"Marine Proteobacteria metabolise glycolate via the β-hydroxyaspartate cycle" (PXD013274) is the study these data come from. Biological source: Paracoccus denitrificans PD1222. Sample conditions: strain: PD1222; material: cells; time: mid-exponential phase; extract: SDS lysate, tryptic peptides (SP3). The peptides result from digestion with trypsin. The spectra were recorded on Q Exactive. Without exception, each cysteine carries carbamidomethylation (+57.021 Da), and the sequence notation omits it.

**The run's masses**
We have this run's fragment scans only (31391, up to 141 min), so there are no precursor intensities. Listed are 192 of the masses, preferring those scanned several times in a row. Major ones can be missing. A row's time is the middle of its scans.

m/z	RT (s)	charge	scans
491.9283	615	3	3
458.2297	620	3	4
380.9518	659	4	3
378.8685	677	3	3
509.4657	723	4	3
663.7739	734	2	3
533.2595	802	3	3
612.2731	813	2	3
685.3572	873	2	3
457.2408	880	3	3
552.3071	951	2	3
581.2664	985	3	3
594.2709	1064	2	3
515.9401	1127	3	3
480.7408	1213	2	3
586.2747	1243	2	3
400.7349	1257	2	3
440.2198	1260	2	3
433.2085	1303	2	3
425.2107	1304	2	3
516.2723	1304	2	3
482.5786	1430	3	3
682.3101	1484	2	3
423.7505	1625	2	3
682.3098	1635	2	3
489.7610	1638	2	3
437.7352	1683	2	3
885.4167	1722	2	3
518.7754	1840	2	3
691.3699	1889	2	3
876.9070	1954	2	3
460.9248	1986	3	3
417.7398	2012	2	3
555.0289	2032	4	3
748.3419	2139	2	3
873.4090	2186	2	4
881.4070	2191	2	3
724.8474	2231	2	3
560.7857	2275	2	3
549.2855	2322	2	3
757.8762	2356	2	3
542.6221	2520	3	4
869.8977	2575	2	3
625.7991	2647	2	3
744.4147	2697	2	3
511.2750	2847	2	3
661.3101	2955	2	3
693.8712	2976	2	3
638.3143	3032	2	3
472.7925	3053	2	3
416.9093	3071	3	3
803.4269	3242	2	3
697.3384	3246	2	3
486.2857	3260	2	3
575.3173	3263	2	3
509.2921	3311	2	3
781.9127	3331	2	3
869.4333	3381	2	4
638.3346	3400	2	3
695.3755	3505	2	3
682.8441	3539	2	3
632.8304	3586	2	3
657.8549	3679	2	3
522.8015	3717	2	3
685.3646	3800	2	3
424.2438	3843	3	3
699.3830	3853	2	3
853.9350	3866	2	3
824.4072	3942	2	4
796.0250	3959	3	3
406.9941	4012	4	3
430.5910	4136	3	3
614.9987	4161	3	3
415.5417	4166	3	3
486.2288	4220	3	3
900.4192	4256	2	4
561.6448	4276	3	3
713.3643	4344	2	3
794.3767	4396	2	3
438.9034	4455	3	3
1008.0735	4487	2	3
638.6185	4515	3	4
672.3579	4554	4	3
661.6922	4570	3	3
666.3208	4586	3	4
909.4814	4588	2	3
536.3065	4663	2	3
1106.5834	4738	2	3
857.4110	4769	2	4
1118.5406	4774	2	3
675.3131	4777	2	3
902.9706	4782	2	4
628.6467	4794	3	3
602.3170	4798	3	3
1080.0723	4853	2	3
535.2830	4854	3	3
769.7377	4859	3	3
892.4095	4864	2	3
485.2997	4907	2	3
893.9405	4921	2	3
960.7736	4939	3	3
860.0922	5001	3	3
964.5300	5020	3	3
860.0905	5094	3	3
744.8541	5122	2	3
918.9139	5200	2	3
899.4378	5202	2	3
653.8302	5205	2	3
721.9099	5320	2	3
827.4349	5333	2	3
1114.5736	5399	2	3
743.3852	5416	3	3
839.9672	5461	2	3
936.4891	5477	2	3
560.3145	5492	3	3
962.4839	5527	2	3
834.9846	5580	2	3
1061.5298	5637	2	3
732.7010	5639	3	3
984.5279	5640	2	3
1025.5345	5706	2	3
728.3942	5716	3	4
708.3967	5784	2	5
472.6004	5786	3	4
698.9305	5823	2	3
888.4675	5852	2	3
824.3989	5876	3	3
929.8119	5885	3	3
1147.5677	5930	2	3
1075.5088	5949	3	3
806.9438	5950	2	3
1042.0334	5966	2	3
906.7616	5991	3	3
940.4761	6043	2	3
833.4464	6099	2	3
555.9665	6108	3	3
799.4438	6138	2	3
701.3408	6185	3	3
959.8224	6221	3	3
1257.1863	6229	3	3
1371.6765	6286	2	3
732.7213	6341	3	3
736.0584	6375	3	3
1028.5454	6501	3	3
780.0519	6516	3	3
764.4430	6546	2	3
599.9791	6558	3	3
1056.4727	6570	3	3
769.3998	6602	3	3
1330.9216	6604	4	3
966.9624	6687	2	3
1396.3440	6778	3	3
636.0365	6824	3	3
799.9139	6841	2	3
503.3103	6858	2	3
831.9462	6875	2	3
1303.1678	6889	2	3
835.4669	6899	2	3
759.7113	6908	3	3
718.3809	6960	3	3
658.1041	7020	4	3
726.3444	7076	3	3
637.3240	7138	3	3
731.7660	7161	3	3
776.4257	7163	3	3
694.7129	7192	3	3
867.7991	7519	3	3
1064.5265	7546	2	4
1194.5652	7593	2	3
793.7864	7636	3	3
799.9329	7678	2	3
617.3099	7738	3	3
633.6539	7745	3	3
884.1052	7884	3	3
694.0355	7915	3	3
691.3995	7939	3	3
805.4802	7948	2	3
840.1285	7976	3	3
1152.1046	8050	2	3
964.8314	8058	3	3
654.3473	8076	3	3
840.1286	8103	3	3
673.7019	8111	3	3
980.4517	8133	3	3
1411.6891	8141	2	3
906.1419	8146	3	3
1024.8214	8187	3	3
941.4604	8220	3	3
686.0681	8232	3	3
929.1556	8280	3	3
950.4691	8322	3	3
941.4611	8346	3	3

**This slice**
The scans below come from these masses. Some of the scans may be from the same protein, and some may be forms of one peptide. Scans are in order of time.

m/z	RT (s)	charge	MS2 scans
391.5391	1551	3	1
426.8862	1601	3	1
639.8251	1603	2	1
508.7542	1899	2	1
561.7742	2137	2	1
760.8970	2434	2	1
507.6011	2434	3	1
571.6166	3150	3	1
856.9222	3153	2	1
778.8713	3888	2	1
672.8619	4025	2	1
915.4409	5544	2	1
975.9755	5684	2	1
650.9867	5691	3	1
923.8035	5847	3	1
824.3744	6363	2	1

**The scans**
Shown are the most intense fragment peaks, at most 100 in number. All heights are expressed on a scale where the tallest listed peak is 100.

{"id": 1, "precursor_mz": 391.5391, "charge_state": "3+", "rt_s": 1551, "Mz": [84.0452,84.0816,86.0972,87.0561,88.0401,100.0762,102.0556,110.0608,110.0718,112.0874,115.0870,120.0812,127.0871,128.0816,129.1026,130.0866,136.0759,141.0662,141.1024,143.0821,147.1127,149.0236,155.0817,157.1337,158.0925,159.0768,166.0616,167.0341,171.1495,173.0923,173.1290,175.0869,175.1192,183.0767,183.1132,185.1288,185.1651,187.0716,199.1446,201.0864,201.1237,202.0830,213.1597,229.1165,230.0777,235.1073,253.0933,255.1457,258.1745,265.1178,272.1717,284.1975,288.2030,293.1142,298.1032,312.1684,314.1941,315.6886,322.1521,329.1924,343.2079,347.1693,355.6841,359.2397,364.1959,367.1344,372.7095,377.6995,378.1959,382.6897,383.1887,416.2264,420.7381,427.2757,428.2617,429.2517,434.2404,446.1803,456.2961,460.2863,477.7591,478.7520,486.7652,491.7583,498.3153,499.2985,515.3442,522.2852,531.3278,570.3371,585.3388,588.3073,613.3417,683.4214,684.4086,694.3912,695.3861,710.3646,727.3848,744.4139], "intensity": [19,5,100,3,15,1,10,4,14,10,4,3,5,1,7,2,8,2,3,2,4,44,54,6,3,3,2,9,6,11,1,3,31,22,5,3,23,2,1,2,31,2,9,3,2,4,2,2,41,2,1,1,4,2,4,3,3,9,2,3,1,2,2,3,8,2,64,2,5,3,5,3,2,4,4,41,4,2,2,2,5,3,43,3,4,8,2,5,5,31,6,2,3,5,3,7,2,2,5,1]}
Best candidate: EADINDALRR
Chance of being right: 99%
Source protein: DNA-directed RNA polymerase subunit beta (rpoB, A1B015)
Assignments: 84.0452 (imm E-H2O) | 86.0972 (imm L/I) | 87.0561 (imm N) | 88.0401 (imm D) | 102.0556 (a_1) | 112.0874 (imm R-NH3) | 157.1337 (AL-CO internal) | 158.0925 (y_1-NH3) | 159.0768 (AD-CO internal) | 173.0923 (a_2) | 175.1192 (y_1) | 183.0767 (b_2-H2O) | 185.1288 (AL internal) | 187.0716 (AD internal) | 201.0864 (b_2) | 201.1237 (DI-CO internal) | 202.0830 (ND-CO internal) | 229.1165 (DI internal) | 230.0777 (ND internal) | 258.1745 (y_4(2+)) | 298.1032 (b_3-H2O) | 314.1941 (y_2-NH3) | 315.6886 (y_5(2+)) | 364.1959 (y_6-NH3(2+)) | 372.7095 (y_6(2+)) | 420.7381 (y_7-NH3(2+)) | 427.2757 (y_3-NH3) | 429.2517 (y_7(2+)) | 477.7591 (y_8-H2O(2+)) | 486.7652 (y_8(2+)) | 498.3153 (y_4-NH3) | 515.3442 (y_4) | 522.2852 (y_9(2+)) | 613.3417 (y_5-NH3) | 727.3848 (y_6-NH3) | 744.4139 (y_6)
Apparently also in the isolation window: VLAAVGPR (2+), giving 213.1597 (b_2) | 272.1717 (y_2) | 284.1975 (b_3) | 329.1924 (y_3) | 428.2617 (y_4) | 499.2985 (y_5) | 570.3371 (y_6) | 683.4214 (y_7)

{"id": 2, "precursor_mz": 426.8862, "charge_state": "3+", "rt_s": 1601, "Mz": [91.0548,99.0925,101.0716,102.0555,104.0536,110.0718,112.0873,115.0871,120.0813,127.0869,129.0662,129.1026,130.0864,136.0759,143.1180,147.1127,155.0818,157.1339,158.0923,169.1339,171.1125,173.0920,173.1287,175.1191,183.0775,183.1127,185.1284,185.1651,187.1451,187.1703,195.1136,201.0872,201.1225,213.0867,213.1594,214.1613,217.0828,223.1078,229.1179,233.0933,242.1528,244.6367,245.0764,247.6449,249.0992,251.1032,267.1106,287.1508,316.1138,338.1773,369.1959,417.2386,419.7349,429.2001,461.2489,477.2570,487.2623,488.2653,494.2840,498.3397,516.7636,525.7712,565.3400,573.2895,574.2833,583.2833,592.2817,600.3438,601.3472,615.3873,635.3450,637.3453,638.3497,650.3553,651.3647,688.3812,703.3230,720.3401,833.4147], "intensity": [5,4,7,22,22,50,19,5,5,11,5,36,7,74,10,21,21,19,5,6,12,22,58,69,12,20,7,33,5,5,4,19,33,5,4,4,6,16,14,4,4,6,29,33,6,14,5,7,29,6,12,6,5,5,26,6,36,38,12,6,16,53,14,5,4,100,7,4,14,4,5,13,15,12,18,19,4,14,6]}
Best candidate: IDEALQDYRR
Chance of being right: 99%
Source protein: DNA-directed RNA polymerase subunit beta (rpoB, A1B015)
Assignments: 101.0716 (imm Q) | 102.0555 (imm E) | 112.0873 (imm R-NH3) | 136.0759 (imm Y) | 158.0923 (y_1-NH3) | 175.1191 (y_1) | 201.1225 (a_2) | 229.1179 (b_2) | 247.6449 (y_3(2+)) | 316.1138 (DEA internal) | 429.2001 (b_4) | 461.2489 (y_7(2+)) | 477.2570 (y_3-NH3) | 494.2840 (y_3) | 516.7636 (y_8-H2O(2+)) | 525.7712 (y_8(2+)) | 574.2833 (y_9-H2O(2+)) | 583.2833 (y_9(2+)) | 592.2817 (y_4-NH3) | 720.3401 (y_5-NH3)

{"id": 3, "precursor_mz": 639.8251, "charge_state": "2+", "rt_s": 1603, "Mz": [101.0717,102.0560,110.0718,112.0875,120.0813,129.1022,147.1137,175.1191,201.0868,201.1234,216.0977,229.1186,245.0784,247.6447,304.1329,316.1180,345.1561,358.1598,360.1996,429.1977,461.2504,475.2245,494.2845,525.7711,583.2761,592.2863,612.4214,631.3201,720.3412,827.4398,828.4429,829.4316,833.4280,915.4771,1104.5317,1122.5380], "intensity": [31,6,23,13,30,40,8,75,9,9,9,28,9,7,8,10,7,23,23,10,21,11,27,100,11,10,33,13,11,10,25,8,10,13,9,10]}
Same neutral mass as scan 2, in a different charge state and at about the same time. Shared peaks include that scan's b_2, b_4, y_1, y_3, y_7(2+) and y_8(2+).
Best candidate: IDEALQDYRR
Chance of being right: 99%
Source protein: DNA-directed RNA polymerase subunit beta (rpoB, A1B015)
Assignments: 101.0717 (imm Q) | 102.0560 (imm E) | 112.0875 (imm R-NH3) | 175.1191 (y_1) | 201.0868 (EA internal) | 201.1234 (a_2) | 229.1186 (b_2) | 245.0784 (DE internal) | 358.1598 (b_3) | 429.1977 (b_4) | 461.2504 (y_7(2+)) | 494.2845 (y_3) | 525.7711 (y_8(2+)) | 592.2863 (y_4-NH3) | 720.3412 (y_5-NH3) | 833.4280 (y_6-NH3) | 1104.5317 (b_9)

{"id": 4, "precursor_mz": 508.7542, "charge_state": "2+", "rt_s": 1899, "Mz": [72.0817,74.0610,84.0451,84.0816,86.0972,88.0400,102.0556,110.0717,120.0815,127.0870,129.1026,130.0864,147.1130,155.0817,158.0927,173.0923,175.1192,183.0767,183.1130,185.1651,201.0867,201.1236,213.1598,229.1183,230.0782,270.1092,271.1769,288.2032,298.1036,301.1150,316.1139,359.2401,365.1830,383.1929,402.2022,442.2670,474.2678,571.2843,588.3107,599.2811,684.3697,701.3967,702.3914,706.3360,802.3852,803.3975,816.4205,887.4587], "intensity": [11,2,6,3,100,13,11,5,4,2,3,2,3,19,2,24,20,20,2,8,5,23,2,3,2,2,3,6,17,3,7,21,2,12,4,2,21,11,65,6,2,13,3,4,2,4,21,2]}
Against scan 1, the neutral mass is about 156.10 Da lighter. The peaks in common include that scan's b_2 and y_1. Shifted by that mass: scan 1's y_4 to 359.2401 (y_3 here), y_6 to 588.3107 (y_5 here).
Best candidate: EADINDALR
Chance of being right: 99%
Source protein: DNA-directed RNA polymerase subunit beta (rpoB, A1B015)
Assignments: 84.0451 (imm E-H2O) | 86.0972 (imm L/I) | 88.0400 (imm D) | 102.0556 (a_1) | 158.0927 (y_1-NH3) | 173.0923 (a_2) | 175.1192 (y_1) | 183.0767 (b_2-H2O) | 201.0867 (b_2) | 201.1236 (DI-CO internal) | 229.1183 (DI internal) | 230.0782 (ND internal) | 271.1769 (y_2-NH3) | 288.2032 (y_2) | 298.1036 (b_3-H2O) | 301.1150 (NDA internal) | 316.1139 (b_3) | 359.2401 (y_3) | 474.2678 (y_4) | 571.2843 (y_5-NH3) | 588.3107 (y_5) | 684.3697 (y_6-NH3) | 701.3967 (y_6) | 816.4205 (y_7) | 887.4587 (y_8)

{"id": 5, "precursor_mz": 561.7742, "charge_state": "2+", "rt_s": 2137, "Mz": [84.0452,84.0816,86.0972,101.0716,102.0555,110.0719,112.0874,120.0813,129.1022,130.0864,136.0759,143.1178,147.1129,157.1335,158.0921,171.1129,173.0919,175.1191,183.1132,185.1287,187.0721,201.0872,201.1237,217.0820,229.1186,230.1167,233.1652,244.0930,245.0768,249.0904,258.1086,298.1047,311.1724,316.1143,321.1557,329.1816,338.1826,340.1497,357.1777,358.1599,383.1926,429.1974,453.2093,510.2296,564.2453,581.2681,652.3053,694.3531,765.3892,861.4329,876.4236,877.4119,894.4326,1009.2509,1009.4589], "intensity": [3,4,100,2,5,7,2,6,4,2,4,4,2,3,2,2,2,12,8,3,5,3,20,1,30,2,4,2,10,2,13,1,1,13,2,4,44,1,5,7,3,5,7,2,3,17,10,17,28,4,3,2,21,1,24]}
Against scan 3, the neutral mass is about 156.10 Da lighter. Shared peaks include that scan's b_2, b_3, b_4 and y_1. Shifted by that mass: that scan's y_3 to 338.1826 (y_2 here).
Best candidate: IDEALQDYR
Chance of being right: 99%
Source protein: DNA-directed RNA polymerase subunit beta (rpoB, A1B015)
Assignments: 84.0452 (imm E-H2O) | 86.0972 (imm L/I) | 101.0716 (imm Q) | 102.0555 (imm E) | 112.0874 (imm R-NH3) | 136.0759 (imm Y) | 157.1335 (AL-CO internal) | 158.0921 (y_1-NH3) | 173.0919 (EA-CO internal) | 175.1191 (y_1) | 185.1287 (AL internal) | 201.0872 (EA internal) | 201.1237 (a_2) | 217.0820 (DE-CO internal) | 229.1186 (b_2) | 244.0930 (QD internal) | 245.0768 (DE internal) | 298.1047 (DEA-H2O internal) | 316.1143 (DEA internal) | 321.1557 (y_2-NH3) | 338.1826 (y_2) | 340.1497 (b_3-H2O) | 357.1777 (LQD internal) | 358.1599 (b_3) | 429.1974 (b_4) | 453.2093 (y_3) | 564.2453 (y_4-NH3) | 581.2681 (y_4) | 694.3531 (y_5) | 765.3892 (y_6) | 876.4236 (y_7-H2O) | 877.4119 (y_7-NH3) | 894.4326 (y_7) | 1009.4589 (y_8)

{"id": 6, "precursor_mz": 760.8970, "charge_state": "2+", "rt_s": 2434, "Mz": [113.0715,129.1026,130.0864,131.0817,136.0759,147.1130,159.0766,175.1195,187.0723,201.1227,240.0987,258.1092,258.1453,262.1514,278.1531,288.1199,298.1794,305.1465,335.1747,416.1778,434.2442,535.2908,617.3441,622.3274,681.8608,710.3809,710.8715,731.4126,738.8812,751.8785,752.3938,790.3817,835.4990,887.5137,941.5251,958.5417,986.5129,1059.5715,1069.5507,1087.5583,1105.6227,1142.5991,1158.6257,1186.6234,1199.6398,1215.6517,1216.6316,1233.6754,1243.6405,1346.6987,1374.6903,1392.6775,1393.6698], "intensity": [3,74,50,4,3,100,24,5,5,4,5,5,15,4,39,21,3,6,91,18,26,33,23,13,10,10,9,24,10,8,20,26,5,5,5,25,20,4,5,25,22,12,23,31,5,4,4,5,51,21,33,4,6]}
Best candidate: TGEQFARPVTVGMK
Chance of being right: 99%
Source protein: DNA-directed RNA polymerase subunit beta (rpoB, A1B015)
Assignments: 129.1026 (y_1-H2O) | 130.0864 (y_1-NH3) | 131.0817 (a_2) | 147.1130 (y_1) | 159.0766 (b_2) | 187.0723 (GE internal) | 201.1227 (VT internal) | 240.0987 (EQ-H2O internal) | 258.1092 (EQ internal) | 258.1453 (TVG internal) | 278.1531 (y_2) | 288.1199 (b_3) | 335.1747 (y_3) | 416.1778 (b_4) | 434.2442 (y_4) | 535.2908 (y_5) | 617.3441 (y_11(2+)) | 622.3274 (b_12(2+)) | 681.8608 (y_12(2+)) | 710.3809 (y_13(2+)) | 731.4126 (y_7) | 752.3938 (precursor-NH3(2+)) | 790.3817 (b_7) | 887.5137 (y_8) | 941.5251 (y_9-NH3) | 958.5417 (y_9) | 986.5129 (b_9) | 1069.5507 (b_10-H2O) | 1087.5583 (b_10) | 1105.6227 (y_10) | 1158.6257 (a_11) | 1186.6234 (b_11) | 1215.6517 (a_12) | 1233.6754 (y_11) | 1243.6405 (b_12) | 1346.6987 (a_13) | 1374.6903 (b_13)

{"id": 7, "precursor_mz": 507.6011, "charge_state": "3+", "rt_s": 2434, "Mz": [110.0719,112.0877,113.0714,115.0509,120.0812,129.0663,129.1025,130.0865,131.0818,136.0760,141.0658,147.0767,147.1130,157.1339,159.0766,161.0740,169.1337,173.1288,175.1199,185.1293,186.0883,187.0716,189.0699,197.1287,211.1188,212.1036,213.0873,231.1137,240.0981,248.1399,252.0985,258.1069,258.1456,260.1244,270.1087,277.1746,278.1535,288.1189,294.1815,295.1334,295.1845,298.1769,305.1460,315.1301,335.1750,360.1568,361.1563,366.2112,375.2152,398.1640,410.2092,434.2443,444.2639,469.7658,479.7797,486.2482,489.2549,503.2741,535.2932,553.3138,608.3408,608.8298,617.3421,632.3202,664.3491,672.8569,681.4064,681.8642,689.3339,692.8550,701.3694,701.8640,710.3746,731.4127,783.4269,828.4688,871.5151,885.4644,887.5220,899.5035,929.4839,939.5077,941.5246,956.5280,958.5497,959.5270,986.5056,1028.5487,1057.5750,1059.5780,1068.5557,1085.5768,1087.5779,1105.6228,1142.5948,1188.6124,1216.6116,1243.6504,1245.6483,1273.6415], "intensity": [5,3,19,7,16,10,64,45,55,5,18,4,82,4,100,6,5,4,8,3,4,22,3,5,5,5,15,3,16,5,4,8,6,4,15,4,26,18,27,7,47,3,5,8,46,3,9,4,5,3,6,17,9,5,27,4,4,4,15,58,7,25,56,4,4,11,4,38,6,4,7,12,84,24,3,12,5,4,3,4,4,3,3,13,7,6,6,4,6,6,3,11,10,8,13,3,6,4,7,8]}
The same neutral mass as scan 6, in a different charge state and at about the same time. The peaks in common include scan 6's y_5, y_7, y_8, y_9, y_10, y_11(2+), y_12(2+) and y_13(2+).
Best candidate: TGEQFARPVTVGMK
Chance of being right: 99%
Source protein: DNA-directed RNA polymerase subunit beta (rpoB, A1B015)
Assignments: 112.0877 (imm R-NH3) | 120.0812 (imm F) | 129.1025 (y_1-H2O) | 130.0865 (y_1-NH3) | 131.0818 (a_2) | 141.0658 (b_2-H2O) | 147.1130 (y_1) | 159.0766 (b_2) | 161.0740 (GM-CO internal) | 169.1337 (PV-CO internal) | 187.0716 (GE internal) | 189.0699 (GM internal) | 197.1287 (PV internal) | 240.0981 (EQ-H2O internal) | 258.1069 (EQ internal) | 258.1456 (TVG internal) | 260.1244 (a_3) | 270.1087 (b_3-H2O) | 278.1535 (y_2) | 288.1189 (b_3) | 298.1769 (PVT internal) | 315.1301 (GEQ internal) | 335.1750 (y_3) | 366.2112 (y_7(2+)) | 375.2152 (FAR internal) | 398.1640 (b_4-H2O) | 434.2443 (y_4) | 444.2639 (y_8(2+)) | 479.7797 (y_9(2+)) | 503.2741 (QFAR internal) | 535.2932 (y_5) | 553.3138 (y_10(2+)) | 608.3408 (y_11-H2O(2+)) | 608.8298 (y_11-NH3(2+)) | 617.3421 (y_11(2+)) | 672.8569 (y_12-H2O(2+)) | 681.8642 (y_12(2+)) | 701.3694 (y_13-H2O(2+)) | 701.8640 (y_13-NH3(2+)) | 710.3746 (y_13(2+)) | 731.4127 (y_7) | 887.5220 (y_8) | 941.5246 (y_9-NH3) | 958.5497 (y_9) | 986.5056 (b_9) | 1105.6228 (y_10) | 1243.6504 (b_12)

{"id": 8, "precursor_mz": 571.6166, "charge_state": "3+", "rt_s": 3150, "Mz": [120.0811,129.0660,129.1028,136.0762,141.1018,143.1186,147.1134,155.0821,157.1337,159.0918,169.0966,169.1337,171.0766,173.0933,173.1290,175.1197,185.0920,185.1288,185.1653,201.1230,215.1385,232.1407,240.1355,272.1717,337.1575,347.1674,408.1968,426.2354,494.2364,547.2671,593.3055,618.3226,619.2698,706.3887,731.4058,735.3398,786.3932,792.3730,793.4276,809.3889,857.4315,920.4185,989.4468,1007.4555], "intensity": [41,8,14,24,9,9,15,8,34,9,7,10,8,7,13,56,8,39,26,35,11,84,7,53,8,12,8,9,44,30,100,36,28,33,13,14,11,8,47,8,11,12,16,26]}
Best candidate: RAGFDTSGQSIVFDGR
Chance of being right: 99%
Source protein: DNA-directed RNA polymerase subunit beta (rpoB, A1B015)
Assignments: 120.0811 (imm F) | 129.0660 (AG internal) | 173.1290 (SI-CO internal) | 175.1197 (y_1) | 201.1230 (SI internal) | 232.1407 (y_2) | 347.1674 (y_3) | 494.2364 (y_4) | 547.2671 (b_5) | 593.3055 (y_5) | 706.3887 (y_6) | 735.3398 (b_7) | 792.3730 (b_8) | 793.4276 (y_7) | 920.4185 (b_9) | 989.4468 (b_10-H2O) | 1007.4555 (b_10)

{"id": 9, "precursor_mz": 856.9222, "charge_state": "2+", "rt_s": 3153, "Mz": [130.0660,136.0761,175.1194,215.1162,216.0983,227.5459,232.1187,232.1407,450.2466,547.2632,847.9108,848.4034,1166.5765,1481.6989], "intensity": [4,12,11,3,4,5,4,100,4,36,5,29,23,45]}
Same neutral mass as scan 8, in a different charge state and at about the same time. Shared peaks include that scan's b_5, y_1 and y_2.
Best candidate: RAGFDTSGQSIVFDGR
Chance of being right: 60%
Source protein: DNA-directed RNA polymerase subunit beta (rpoB, A1B015), if the peptide is right
Assignments: 175.1194 (y_1) | 215.1162 (y_2-NH3) | 216.0983 (QS internal) | 232.1407 (y_2) | 547.2632 (b_5) | 847.9108 (precursor-H2O(2+)) | 848.4034 (precursor-NH3(2+)) | 1166.5765 (y_11) | 1481.6989 (b_14)

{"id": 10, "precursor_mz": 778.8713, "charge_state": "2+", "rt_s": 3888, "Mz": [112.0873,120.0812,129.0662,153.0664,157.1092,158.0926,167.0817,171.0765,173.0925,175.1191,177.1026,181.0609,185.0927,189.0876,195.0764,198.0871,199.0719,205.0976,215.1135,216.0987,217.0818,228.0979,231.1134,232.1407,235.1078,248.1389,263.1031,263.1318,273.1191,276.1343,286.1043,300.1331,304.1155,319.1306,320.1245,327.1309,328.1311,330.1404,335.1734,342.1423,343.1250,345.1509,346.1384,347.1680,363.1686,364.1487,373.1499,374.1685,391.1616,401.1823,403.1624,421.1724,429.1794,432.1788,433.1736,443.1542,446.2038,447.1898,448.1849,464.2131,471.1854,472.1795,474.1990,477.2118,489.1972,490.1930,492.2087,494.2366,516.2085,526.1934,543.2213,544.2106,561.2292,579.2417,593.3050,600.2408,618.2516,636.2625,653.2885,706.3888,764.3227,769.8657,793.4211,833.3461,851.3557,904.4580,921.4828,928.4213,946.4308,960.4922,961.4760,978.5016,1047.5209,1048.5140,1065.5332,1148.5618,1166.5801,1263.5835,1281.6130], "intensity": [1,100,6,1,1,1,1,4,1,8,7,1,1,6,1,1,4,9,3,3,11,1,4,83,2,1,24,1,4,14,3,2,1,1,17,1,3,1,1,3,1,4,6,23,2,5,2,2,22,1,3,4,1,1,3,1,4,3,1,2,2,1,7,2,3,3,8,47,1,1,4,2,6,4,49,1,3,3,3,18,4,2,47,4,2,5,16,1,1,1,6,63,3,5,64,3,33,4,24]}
Against scan 8, this peptide measures about 156.10 Da lighter. The peaks in common include scan 8's y_1, y_2, y_3, y_4, y_5, y_6 and y_7. Moved by the same mass: scan 8's b_5 to 391.1616 (b_4 here), b_7 to 579.2417 (b_6 here), b_8 to 636.2625 (b_7 here), b_9 to 764.3227 (b_8 here), b_10 to 851.3557 (b_9 here).
Best candidate: AGFDTSGQSIVFDGR
Chance of being right: 99%
Source protein: DNA-directed RNA polymerase subunit beta (rpoB, A1B015)
Assignments: 112.0873 (imm R-NH3) | 120.0812 (imm F) | 129.0662 (b_2) | 157.1092 (y_1-H2O) | 158.0926 (y_1-NH3) | 171.0765 (TS-H2O internal) | 175.1191 (y_1) | 177.1026 (GF-CO internal) | 189.0876 (TS internal) | 198.0871 (QS-H2O internal) | 199.0719 (DT-H2O internal) | 205.0976 (GF internal) | 215.1135 (y_2-NH3) | 216.0987 (QS internal) | 217.0818 (DT internal) | 232.1407 (y_2) | 235.1078 (FD-CO internal) | 248.1389 (a_3) | 263.1031 (FD internal) | 273.1191 (SGQ internal) | 276.1343 (b_3) | 286.1043 (DTS-H2O internal) | 304.1155 (DTS internal) | 320.1245 (GFD internal) | 330.1404 (y_3-NH3) | 346.1384 (FDT-H2O internal) | 347.1680 (y_3) | 363.1686 (a_4) | 364.1487 (FDT internal) | 373.1499 (b_4-H2O) | 374.1685 (TSGQ internal) | 391.1616 (b_4) | 421.1724 (GFDT internal) | 464.2131 (a_5) | 474.1990 (b_5-H2O) | 477.2118 (y_4-NH3) | 492.2087 (b_5) | 494.2366 (y_4) | 561.2292 (b_6-H2O) | 579.2417 (b_6) | 593.3050 (y_5) | 618.2516 (b_7-H2O) | 636.2625 (b_7) | 706.3888 (y_6) | 764.3227 (b_8) | 769.8657 (precursor-H2O(2+)) | 793.4211 (y_7) | 833.3461 (b_9-H2O) | 851.3557 (b_9) | 904.4580 (y_8-NH3) | 921.4828 (y_8) | 946.4308 (b_10-H2O) | 960.4922 (y_9-H2O) | 961.4760 (y_9-NH3) | 978.5016 (y_9) | 1047.5209 (y_10-H2O) | 1048.5140 (y_10-NH3) | 1065.5332 (y_10) | 1148.5618 (y_11-H2O) | 1166.5801 (y_11) | 1281.6130 (y_12)

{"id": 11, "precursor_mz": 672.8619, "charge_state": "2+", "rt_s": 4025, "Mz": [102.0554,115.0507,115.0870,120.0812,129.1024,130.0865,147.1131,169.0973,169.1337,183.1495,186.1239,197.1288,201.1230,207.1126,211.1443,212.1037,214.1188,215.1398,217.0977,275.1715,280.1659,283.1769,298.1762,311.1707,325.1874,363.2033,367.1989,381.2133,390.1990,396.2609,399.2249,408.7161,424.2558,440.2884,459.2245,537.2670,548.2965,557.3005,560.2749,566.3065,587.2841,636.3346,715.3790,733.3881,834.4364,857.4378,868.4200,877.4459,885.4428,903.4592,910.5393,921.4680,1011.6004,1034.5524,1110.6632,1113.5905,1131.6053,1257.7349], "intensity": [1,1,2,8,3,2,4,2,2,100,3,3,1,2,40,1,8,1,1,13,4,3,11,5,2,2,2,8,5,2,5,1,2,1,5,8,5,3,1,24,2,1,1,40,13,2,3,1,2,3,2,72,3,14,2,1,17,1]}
Best candidate: GGVPISTPVFDGAK
Chance of being right: 99%
Source protein: DNA-directed RNA polymerase subunit beta (rpoB, A1B015)
Assignments: 115.0507 (b_2) | 120.0812 (imm F) | 129.1024 (y_1-H2O) | 130.0865 (y_1-NH3) | 147.1131 (y_1) | 169.1337 (VP-CO internal) | 183.1495 (PI-CO internal) | 186.1239 (a_3) | 197.1288 (VP internal) | 201.1230 (y_2-NH3) | 211.1443 (PI internal) | 214.1188 (b_3) | 275.1715 (y_3) | 280.1659 (PIS-H2O internal) | 283.1769 (a_4) | 298.1762 (PIS internal) | 311.1707 (b_4) | 367.1989 (y_7(2+)) | 390.1990 (y_4) | 396.2609 (a_5) | 399.2249 (PIST internal) | 408.7161 (y_8-H2O(2+)) | 424.2558 (b_5) | 459.2245 (PVFD internal) | 537.2670 (y_5) | 557.3005 (y_11-H2O(2+)) | 566.3065 (y_11(2+)) | 587.2841 (PVFDGA internal) | 636.3346 (y_6) | 715.3790 (y_7-H2O) | 733.3881 (y_7) | 834.4364 (y_8) | 903.4592 (y_9-H2O) | 921.4680 (y_9) | 1034.5524 (y_10) | 1113.5905 (y_11-H2O) | 1131.6053 (y_11)
Apparently also in the isolation window: FSEAANAAFVTSAVGRPPVK (3+), giving 440.2884 (y_4) | 1011.6004 (y_10) | 1110.6632 (y_11) | 1257.7349 (y_12)

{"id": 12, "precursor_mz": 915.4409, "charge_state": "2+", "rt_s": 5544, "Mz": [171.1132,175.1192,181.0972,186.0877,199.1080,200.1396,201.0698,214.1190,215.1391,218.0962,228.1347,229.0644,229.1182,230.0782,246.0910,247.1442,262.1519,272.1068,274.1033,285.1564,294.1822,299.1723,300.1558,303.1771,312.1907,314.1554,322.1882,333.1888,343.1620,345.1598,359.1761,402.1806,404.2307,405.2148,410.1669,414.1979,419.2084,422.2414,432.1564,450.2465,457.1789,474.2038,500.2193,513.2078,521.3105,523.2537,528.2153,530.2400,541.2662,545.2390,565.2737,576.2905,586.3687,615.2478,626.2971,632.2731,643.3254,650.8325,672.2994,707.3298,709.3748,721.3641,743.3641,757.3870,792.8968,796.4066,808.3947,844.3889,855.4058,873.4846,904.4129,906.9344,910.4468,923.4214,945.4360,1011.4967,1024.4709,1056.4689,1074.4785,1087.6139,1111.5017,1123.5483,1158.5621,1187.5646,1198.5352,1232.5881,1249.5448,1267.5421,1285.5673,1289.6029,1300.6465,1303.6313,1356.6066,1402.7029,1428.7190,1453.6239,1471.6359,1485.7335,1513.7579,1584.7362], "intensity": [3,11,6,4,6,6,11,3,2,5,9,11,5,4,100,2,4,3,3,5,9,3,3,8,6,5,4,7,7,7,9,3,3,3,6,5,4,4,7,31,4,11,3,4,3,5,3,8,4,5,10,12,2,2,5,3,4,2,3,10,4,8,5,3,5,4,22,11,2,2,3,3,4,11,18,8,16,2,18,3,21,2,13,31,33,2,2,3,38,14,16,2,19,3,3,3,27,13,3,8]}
Best candidate: MNVGQILETHMGWASR
Chance of being right: 99%
Source protein: DNA-directed RNA polymerase subunit beta (rpoB, A1B015)
Assignments: 175.1192 (y_1) | 218.0962 (a_2) | 229.0644 (b_2-NH3) | 246.0910 (b_2) | 262.1519 (y_2) | 285.1564 (VGQ internal) | 299.1723 (GQI internal) | 333.1888 (y_3) | 345.1598 (b_3) | 402.1806 (b_4) | 513.2078 (b_5-NH3) | 530.2400 (b_5) | 576.2905 (y_5) | 626.2971 (b_6-NH3) | 643.3254 (b_6) | 650.8325 (y_11(2+)) | 707.3298 (y_6) | 743.3641 (y_13(2+)) | 792.8968 (y_14(2+)) | 844.3889 (y_7) | 906.9344 (precursor-NH3(2+)) | 945.4360 (y_8) | 1056.4689 (y_9-H2O) | 1074.4785 (y_9) | 1123.5483 (b_10) | 1187.5646 (y_10) | 1300.6465 (y_11) | 1428.7190 (y_12) | 1485.7335 (y_13)
Apparently also in the isolation window: MNIDASSSTDSGVDFGAR (2+), giving 303.1771 (y_3) | 359.1761 (b_3) | 450.2465 (y_4) | 474.2038 (b_4) | 545.2390 (b_5) | 565.2737 (y_5) | 632.2731 (b_6) | 721.3641 (y_7) | 808.3947 (y_8) | 923.4214 (y_9) | 1024.4709 (y_10) | 1111.5017 (y_11) | 1198.5352 (y_12) | 1285.5673 (y_13) | 1356.6066 (y_14) | 1471.6359 (y_15)

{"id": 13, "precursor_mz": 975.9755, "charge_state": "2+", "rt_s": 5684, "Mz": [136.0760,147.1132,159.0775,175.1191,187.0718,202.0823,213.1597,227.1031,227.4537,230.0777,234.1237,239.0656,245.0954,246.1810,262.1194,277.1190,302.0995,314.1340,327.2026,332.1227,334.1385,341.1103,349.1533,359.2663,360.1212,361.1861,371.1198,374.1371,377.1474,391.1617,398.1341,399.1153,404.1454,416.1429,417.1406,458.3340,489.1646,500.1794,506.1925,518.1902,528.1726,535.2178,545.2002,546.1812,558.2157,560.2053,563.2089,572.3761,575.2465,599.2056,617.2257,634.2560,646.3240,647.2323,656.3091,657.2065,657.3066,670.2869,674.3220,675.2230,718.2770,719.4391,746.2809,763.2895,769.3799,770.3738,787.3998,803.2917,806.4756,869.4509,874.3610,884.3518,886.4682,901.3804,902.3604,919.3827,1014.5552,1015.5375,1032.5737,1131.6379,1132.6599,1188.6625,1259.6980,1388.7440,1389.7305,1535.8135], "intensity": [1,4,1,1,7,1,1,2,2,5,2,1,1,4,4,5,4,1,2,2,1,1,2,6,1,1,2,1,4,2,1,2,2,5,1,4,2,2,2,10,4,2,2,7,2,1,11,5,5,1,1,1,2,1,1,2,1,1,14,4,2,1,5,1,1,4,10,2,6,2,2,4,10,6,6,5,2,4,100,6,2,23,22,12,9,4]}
Best candidate: GEDNFEAGVPESFNVLVK
Chance of being right: 99%
Source protein: DNA-directed RNA polymerase subunit beta (rpoB, A1B015)
Assignments: 147.1132 (y_1) | 159.0775 (a_2) | 187.0718 (b_2) | 202.0823 (DN-CO internal) | 213.1597 (VL internal) | 227.1031 (PE internal) | 230.0777 (DN internal) | 234.1237 (NF-CO internal) | 246.1810 (y_2) | 262.1194 (NF internal) | 277.1190 (FE internal) | 302.0995 (b_3) | 314.1340 (PES internal) | 327.2026 (NVL internal) | 349.1533 (SFN internal) | 359.2663 (y_3) | 361.1861 (FNV internal) | 377.1474 (DNF internal) | 391.1617 (NFE internal) | 398.1341 (b_4-H2O) | 399.1153 (b_4-NH3) | 416.1429 (b_4) | 458.3340 (y_4) | 506.1925 (EDNF internal) | 535.2178 (a_5) | 545.2002 (b_5-H2O) | 546.1812 (b_5-NH3) | 563.2089 (b_5) | 572.3761 (y_5) | 575.2465 (PESFN internal) | 675.2230 (b_6-NH3) | 719.4391 (y_6) | 763.2895 (b_7) | 803.2917 (b_8-NH3) | 806.4756 (y_7) | 902.3604 (b_9-NH3) | 919.3827 (b_9) | 1014.5552 (y_9-H2O) | 1015.5375 (y_9-NH3) | 1032.5737 (y_9) | 1131.6379 (y_10) | 1188.6625 (y_11) | 1259.6980 (y_12) | 1388.7440 (y_13) | 1535.8135 (y_14)

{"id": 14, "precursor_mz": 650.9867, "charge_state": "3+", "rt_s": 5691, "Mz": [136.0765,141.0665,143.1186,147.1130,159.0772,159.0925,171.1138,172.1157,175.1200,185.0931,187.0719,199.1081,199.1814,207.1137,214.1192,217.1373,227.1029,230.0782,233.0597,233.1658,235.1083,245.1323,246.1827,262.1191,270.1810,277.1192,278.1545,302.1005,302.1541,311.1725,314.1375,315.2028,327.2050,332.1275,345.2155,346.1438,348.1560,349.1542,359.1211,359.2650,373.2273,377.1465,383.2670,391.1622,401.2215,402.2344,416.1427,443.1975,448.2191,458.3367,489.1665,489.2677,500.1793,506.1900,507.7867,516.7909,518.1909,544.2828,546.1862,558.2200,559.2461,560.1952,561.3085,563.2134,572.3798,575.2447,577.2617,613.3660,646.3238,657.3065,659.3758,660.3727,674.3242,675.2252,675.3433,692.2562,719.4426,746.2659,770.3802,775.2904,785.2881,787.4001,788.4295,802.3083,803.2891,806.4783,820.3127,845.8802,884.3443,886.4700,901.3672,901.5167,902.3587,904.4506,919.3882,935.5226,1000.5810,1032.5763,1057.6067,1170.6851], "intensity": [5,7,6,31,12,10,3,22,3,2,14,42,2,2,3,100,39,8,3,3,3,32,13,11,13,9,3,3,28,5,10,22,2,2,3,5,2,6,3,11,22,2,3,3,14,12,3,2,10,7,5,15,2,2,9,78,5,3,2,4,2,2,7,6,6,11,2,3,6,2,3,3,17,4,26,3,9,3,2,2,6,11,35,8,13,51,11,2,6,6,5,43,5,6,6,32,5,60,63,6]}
The same neutral mass as scan 13, at another charge and at about the same time. The peaks in common include that scan's y_1, y_2, y_3, y_4, y_5, y_6, y_7 and y_9.
Best candidate: GEDNFEAGVPESFNVLVK
Chance of being right: 99%
Source protein: DNA-directed RNA polymerase subunit beta (rpoB, A1B015)
Assignments: 147.1130 (y_1) | 159.0772 (a_2) | 187.0719 (b_2) | 246.1827 (y_2) | 302.1005 (b_3) | 314.1375 (PES internal) | 327.2050 (NVL internal) | 348.1560 (FEA internal) | 349.1542 (SFN internal) | 359.1211 (EDN internal) | 359.2650 (y_3) | 377.1465 (DNF internal) | 391.1622 (NFE internal) | 416.1427 (b_4) | 448.2191 (SFNV internal) | 458.3367 (y_4) | 506.1900 (EDNF internal) | 507.7867 (y_9-H2O(2+)) | 516.7909 (y_9(2+)) | 546.1862 (b_5-NH3) | 563.2134 (b_5) | 572.3798 (y_5) | 575.2447 (PESFN internal) | 675.2252 (b_6-NH3) | 692.2562 (b_6) | 719.4426 (y_6) | 746.2659 (b_7-NH3) | 802.3083 (b_8-H2O) | 803.2891 (b_8-NH3) | 806.4783 (y_7) | 820.3127 (b_8) | 901.3672 (b_9-H2O) | 902.3587 (b_9-NH3) | 919.3882 (b_9) | 935.5226 (y_8) | 1032.5763 (y_9)
Apparently also in the isolation window: MIGVILWSSPAK (2+), giving 245.1323 (b_2) | 302.1541 (b_3) | 315.2028 (y_3) | 401.2215 (b_4) | 402.2344 (y_4) | 489.2677 (y_5) | 788.4295 (y_7) | 901.5167 (y_8) | 1000.5810 (y_9) | 1057.6067 (y_10) | 1170.6851 (y_11)

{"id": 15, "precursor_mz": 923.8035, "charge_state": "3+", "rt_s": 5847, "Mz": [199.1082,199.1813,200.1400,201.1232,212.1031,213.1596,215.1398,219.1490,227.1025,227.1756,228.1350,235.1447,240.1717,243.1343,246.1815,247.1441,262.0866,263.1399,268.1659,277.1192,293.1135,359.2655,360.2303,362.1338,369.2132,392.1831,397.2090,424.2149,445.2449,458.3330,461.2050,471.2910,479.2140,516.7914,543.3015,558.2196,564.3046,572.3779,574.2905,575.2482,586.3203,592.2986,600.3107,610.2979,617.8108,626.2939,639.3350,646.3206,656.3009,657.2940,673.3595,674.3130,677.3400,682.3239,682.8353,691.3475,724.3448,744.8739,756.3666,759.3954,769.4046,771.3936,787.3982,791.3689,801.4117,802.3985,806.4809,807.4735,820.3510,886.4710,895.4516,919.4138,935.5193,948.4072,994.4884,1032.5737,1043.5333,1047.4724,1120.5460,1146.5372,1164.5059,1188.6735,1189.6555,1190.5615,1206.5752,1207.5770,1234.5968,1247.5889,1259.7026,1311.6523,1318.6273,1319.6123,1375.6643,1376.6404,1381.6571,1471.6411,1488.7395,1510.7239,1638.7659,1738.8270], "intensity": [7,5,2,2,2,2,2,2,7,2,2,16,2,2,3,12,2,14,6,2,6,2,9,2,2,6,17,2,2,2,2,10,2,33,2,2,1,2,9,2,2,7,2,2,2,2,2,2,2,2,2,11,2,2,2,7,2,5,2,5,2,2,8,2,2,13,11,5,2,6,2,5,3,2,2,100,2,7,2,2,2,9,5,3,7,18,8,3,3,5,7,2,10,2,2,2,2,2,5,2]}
Compared with scan 14, the neutral mass is about 818.45 Da heavier. The peaks in common include scan 14's y_2, y_3, y_4, y_5, y_7, y_8, y_9 and y_9(2+). Shifted by that mass: that scan's b_3 to 1120.5460 (b_10 here), b_4 to 1234.5968 (b_11 here), b_5 to 1381.6571 (b_12 here), b_6 to 1510.7239 (b_13 here), b_8 to 1638.7659 (b_15 here).
Best candidate: VYESIVKGEDNFEAGVPESFNVLVK
Chance of being right: 99%
Source protein: DNA-directed RNA polymerase subunit beta (rpoB, A1B015)
Assignments: 199.1082 (PE-CO internal) | 201.1232 (SI internal) | 213.1596 (IV internal) | 227.1025 (PE internal) | 228.1350 (AGV internal) | 235.1447 (a_2) | 246.1815 (y_2) | 263.1399 (b_2) | 277.1192 (FE internal) | 293.1135 (YE internal) | 359.2655 (y_3) | 360.2303 (y_6(2+)) | 392.1831 (b_3) | 458.3330 (y_4) | 461.2050 (b_4-H2O) | 479.2140 (b_4) | 516.7914 (y_9(2+)) | 564.3046 (a_5) | 572.3779 (y_5) | 574.2905 (b_5-H2O) | 575.2482 (PESFN internal) | 586.3203 (y_11-NH3(2+)) | 592.2986 (b_5) | 673.3595 (b_6-H2O) | 674.3130 (PESFNV internal) | 682.3239 (b_12-H2O(2+)) | 759.3954 (y_14-H2O(2+)) | 791.3689 (b_14(2+)) | 806.4809 (y_7) | 935.5193 (y_8) | 1032.5737 (y_9) | 1120.5460 (b_10) | 1188.6735 (y_11) | 1234.5968 (b_11) | 1259.7026 (y_12) | 1381.6571 (b_12) | 1510.7239 (b_13) | 1638.7659 (b_15)
Apparently also in the isolation window: ELPGLEPDGDLVWNYK (2+), giving 243.1343 (b_2) | 397.2090 (b_4) | 610.2979 (y_4) | 639.3350 (b_6) | 1206.5752 (y_10)

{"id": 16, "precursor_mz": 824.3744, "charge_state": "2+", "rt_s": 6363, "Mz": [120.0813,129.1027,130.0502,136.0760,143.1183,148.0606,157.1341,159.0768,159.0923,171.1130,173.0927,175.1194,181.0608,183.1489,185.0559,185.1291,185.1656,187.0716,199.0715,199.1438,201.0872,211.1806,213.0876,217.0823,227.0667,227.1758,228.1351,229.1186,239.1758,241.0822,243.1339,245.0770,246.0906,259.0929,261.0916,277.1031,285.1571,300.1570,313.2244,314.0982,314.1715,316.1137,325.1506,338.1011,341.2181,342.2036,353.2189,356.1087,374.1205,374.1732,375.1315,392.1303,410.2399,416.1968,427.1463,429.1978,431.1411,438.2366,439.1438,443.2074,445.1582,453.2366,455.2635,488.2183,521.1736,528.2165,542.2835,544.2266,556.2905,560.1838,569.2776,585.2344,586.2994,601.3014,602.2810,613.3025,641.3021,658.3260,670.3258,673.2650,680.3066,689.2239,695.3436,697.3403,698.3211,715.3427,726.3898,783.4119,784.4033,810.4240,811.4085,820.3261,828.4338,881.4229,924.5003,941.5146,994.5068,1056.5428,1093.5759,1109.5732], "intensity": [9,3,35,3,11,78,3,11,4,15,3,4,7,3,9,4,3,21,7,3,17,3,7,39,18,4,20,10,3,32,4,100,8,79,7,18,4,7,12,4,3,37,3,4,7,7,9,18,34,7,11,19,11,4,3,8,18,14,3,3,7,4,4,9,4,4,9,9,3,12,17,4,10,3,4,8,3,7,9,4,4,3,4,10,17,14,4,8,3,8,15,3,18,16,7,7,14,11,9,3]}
Best candidate: GLGLNMELLDAEDEE
Chance of being right: 99%
Source protein: DNA-directed RNA polymerase subunit beta (rpoB, A1B015)
Assignments: 130.0502 (y_1-H2O) | 143.1183 (a_2) | 148.0606 (y_1) | 159.0768 (DA-CO internal) | 171.1130 (b_2) | 173.0927 (AE-CO internal) | 187.0716 (DA internal) | 201.0872 (AE internal) | 217.0823 (ED-CO internal) | 227.0667 (ED-H2O internal) | 227.1758 (LL internal) | 228.1351 (b_3) | 229.1186 (LD internal) | 243.1339 (EL internal) | 245.0770 (ED internal) | 246.0906 (NM internal) | 259.0929 (y_2-H2O) | 261.0916 (ME internal) | 277.1031 (y_2) | 285.1571 (GLN internal) | 300.1570 (LDA internal) | 313.2244 (a_4) | 316.1137 (DAE internal) | 341.2181 (b_4) | 342.2036 (LLD internal) | 374.1205 (y_3-H2O) | 374.1732 (MEL internal) | 375.1315 (NME internal) | 392.1303 (y_3) | 416.1968 (GLNM internal) | 429.1978 (LDAE internal) | 431.1411 (DAED internal) | 438.2366 (b_5-NH3) | 445.1582 (AEDE internal) | 455.2635 (b_5) | 488.2183 (LNME internal) | 521.1736 (y_4) | 569.2776 (b_6-NH3) | 586.2994 (b_6) | 689.2239 (y_6-H2O) | 697.3403 (b_7-H2O) | 698.3211 (b_7-NH3) | 715.3427 (b_7) | 810.4240 (b_8-H2O) | 811.4085 (b_8-NH3) | 820.3261 (y_7) | 828.4338 (b_8) | 941.5146 (b_9) | 1056.5428 (b_10) | 1109.5732 (b_11-H2O)

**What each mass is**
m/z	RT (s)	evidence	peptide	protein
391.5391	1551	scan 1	EADINDALRR	rpoB
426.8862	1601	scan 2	IDEALQDYRR	rpoB
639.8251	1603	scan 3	IDEALQDYRR	rpoB
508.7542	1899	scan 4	EADINDALR	rpoB
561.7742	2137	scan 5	IDEALQDYR	rpoB
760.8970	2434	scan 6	TGEQFARPVTVGMK	rpoB
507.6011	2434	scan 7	TGEQFARPVTVGMK	rpoB
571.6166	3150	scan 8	RAGFDTSGQSIVFDGR	rpoB
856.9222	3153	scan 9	RAGFDTSGQSIVFDGR (uncertain)	rpoB, if the peptide is right
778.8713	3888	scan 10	AGFDTSGQSIVFDGR	rpoB
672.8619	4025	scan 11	GGVPISTPVFDGAK	rpoB
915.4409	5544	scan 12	MNVGQILETHMGWASR	rpoB
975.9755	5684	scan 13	GEDNFEAGVPESFNVLVK	rpoB
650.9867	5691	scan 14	GEDNFEAGVPESFNVLVK	rpoB
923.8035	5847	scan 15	VYESIVKGEDNFEAGVPESFNVLVK	rpoB
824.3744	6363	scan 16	GLGLNMELLDAEDEE	rpoB

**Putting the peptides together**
- Scans 1, 2, 3, 4, 5, 6, 7, 8, 10, 11, 12, 13, 14, 15 and 16: 12 peptides of DNA-directed RNA polymerase subunit beta (rpoB, A1B015). These scans cover residues 1143-1158, 1164-1173, 1214-1266, 1340-1364 and 1368-1382 of its 1382 residues. Scan 9 may belong here too.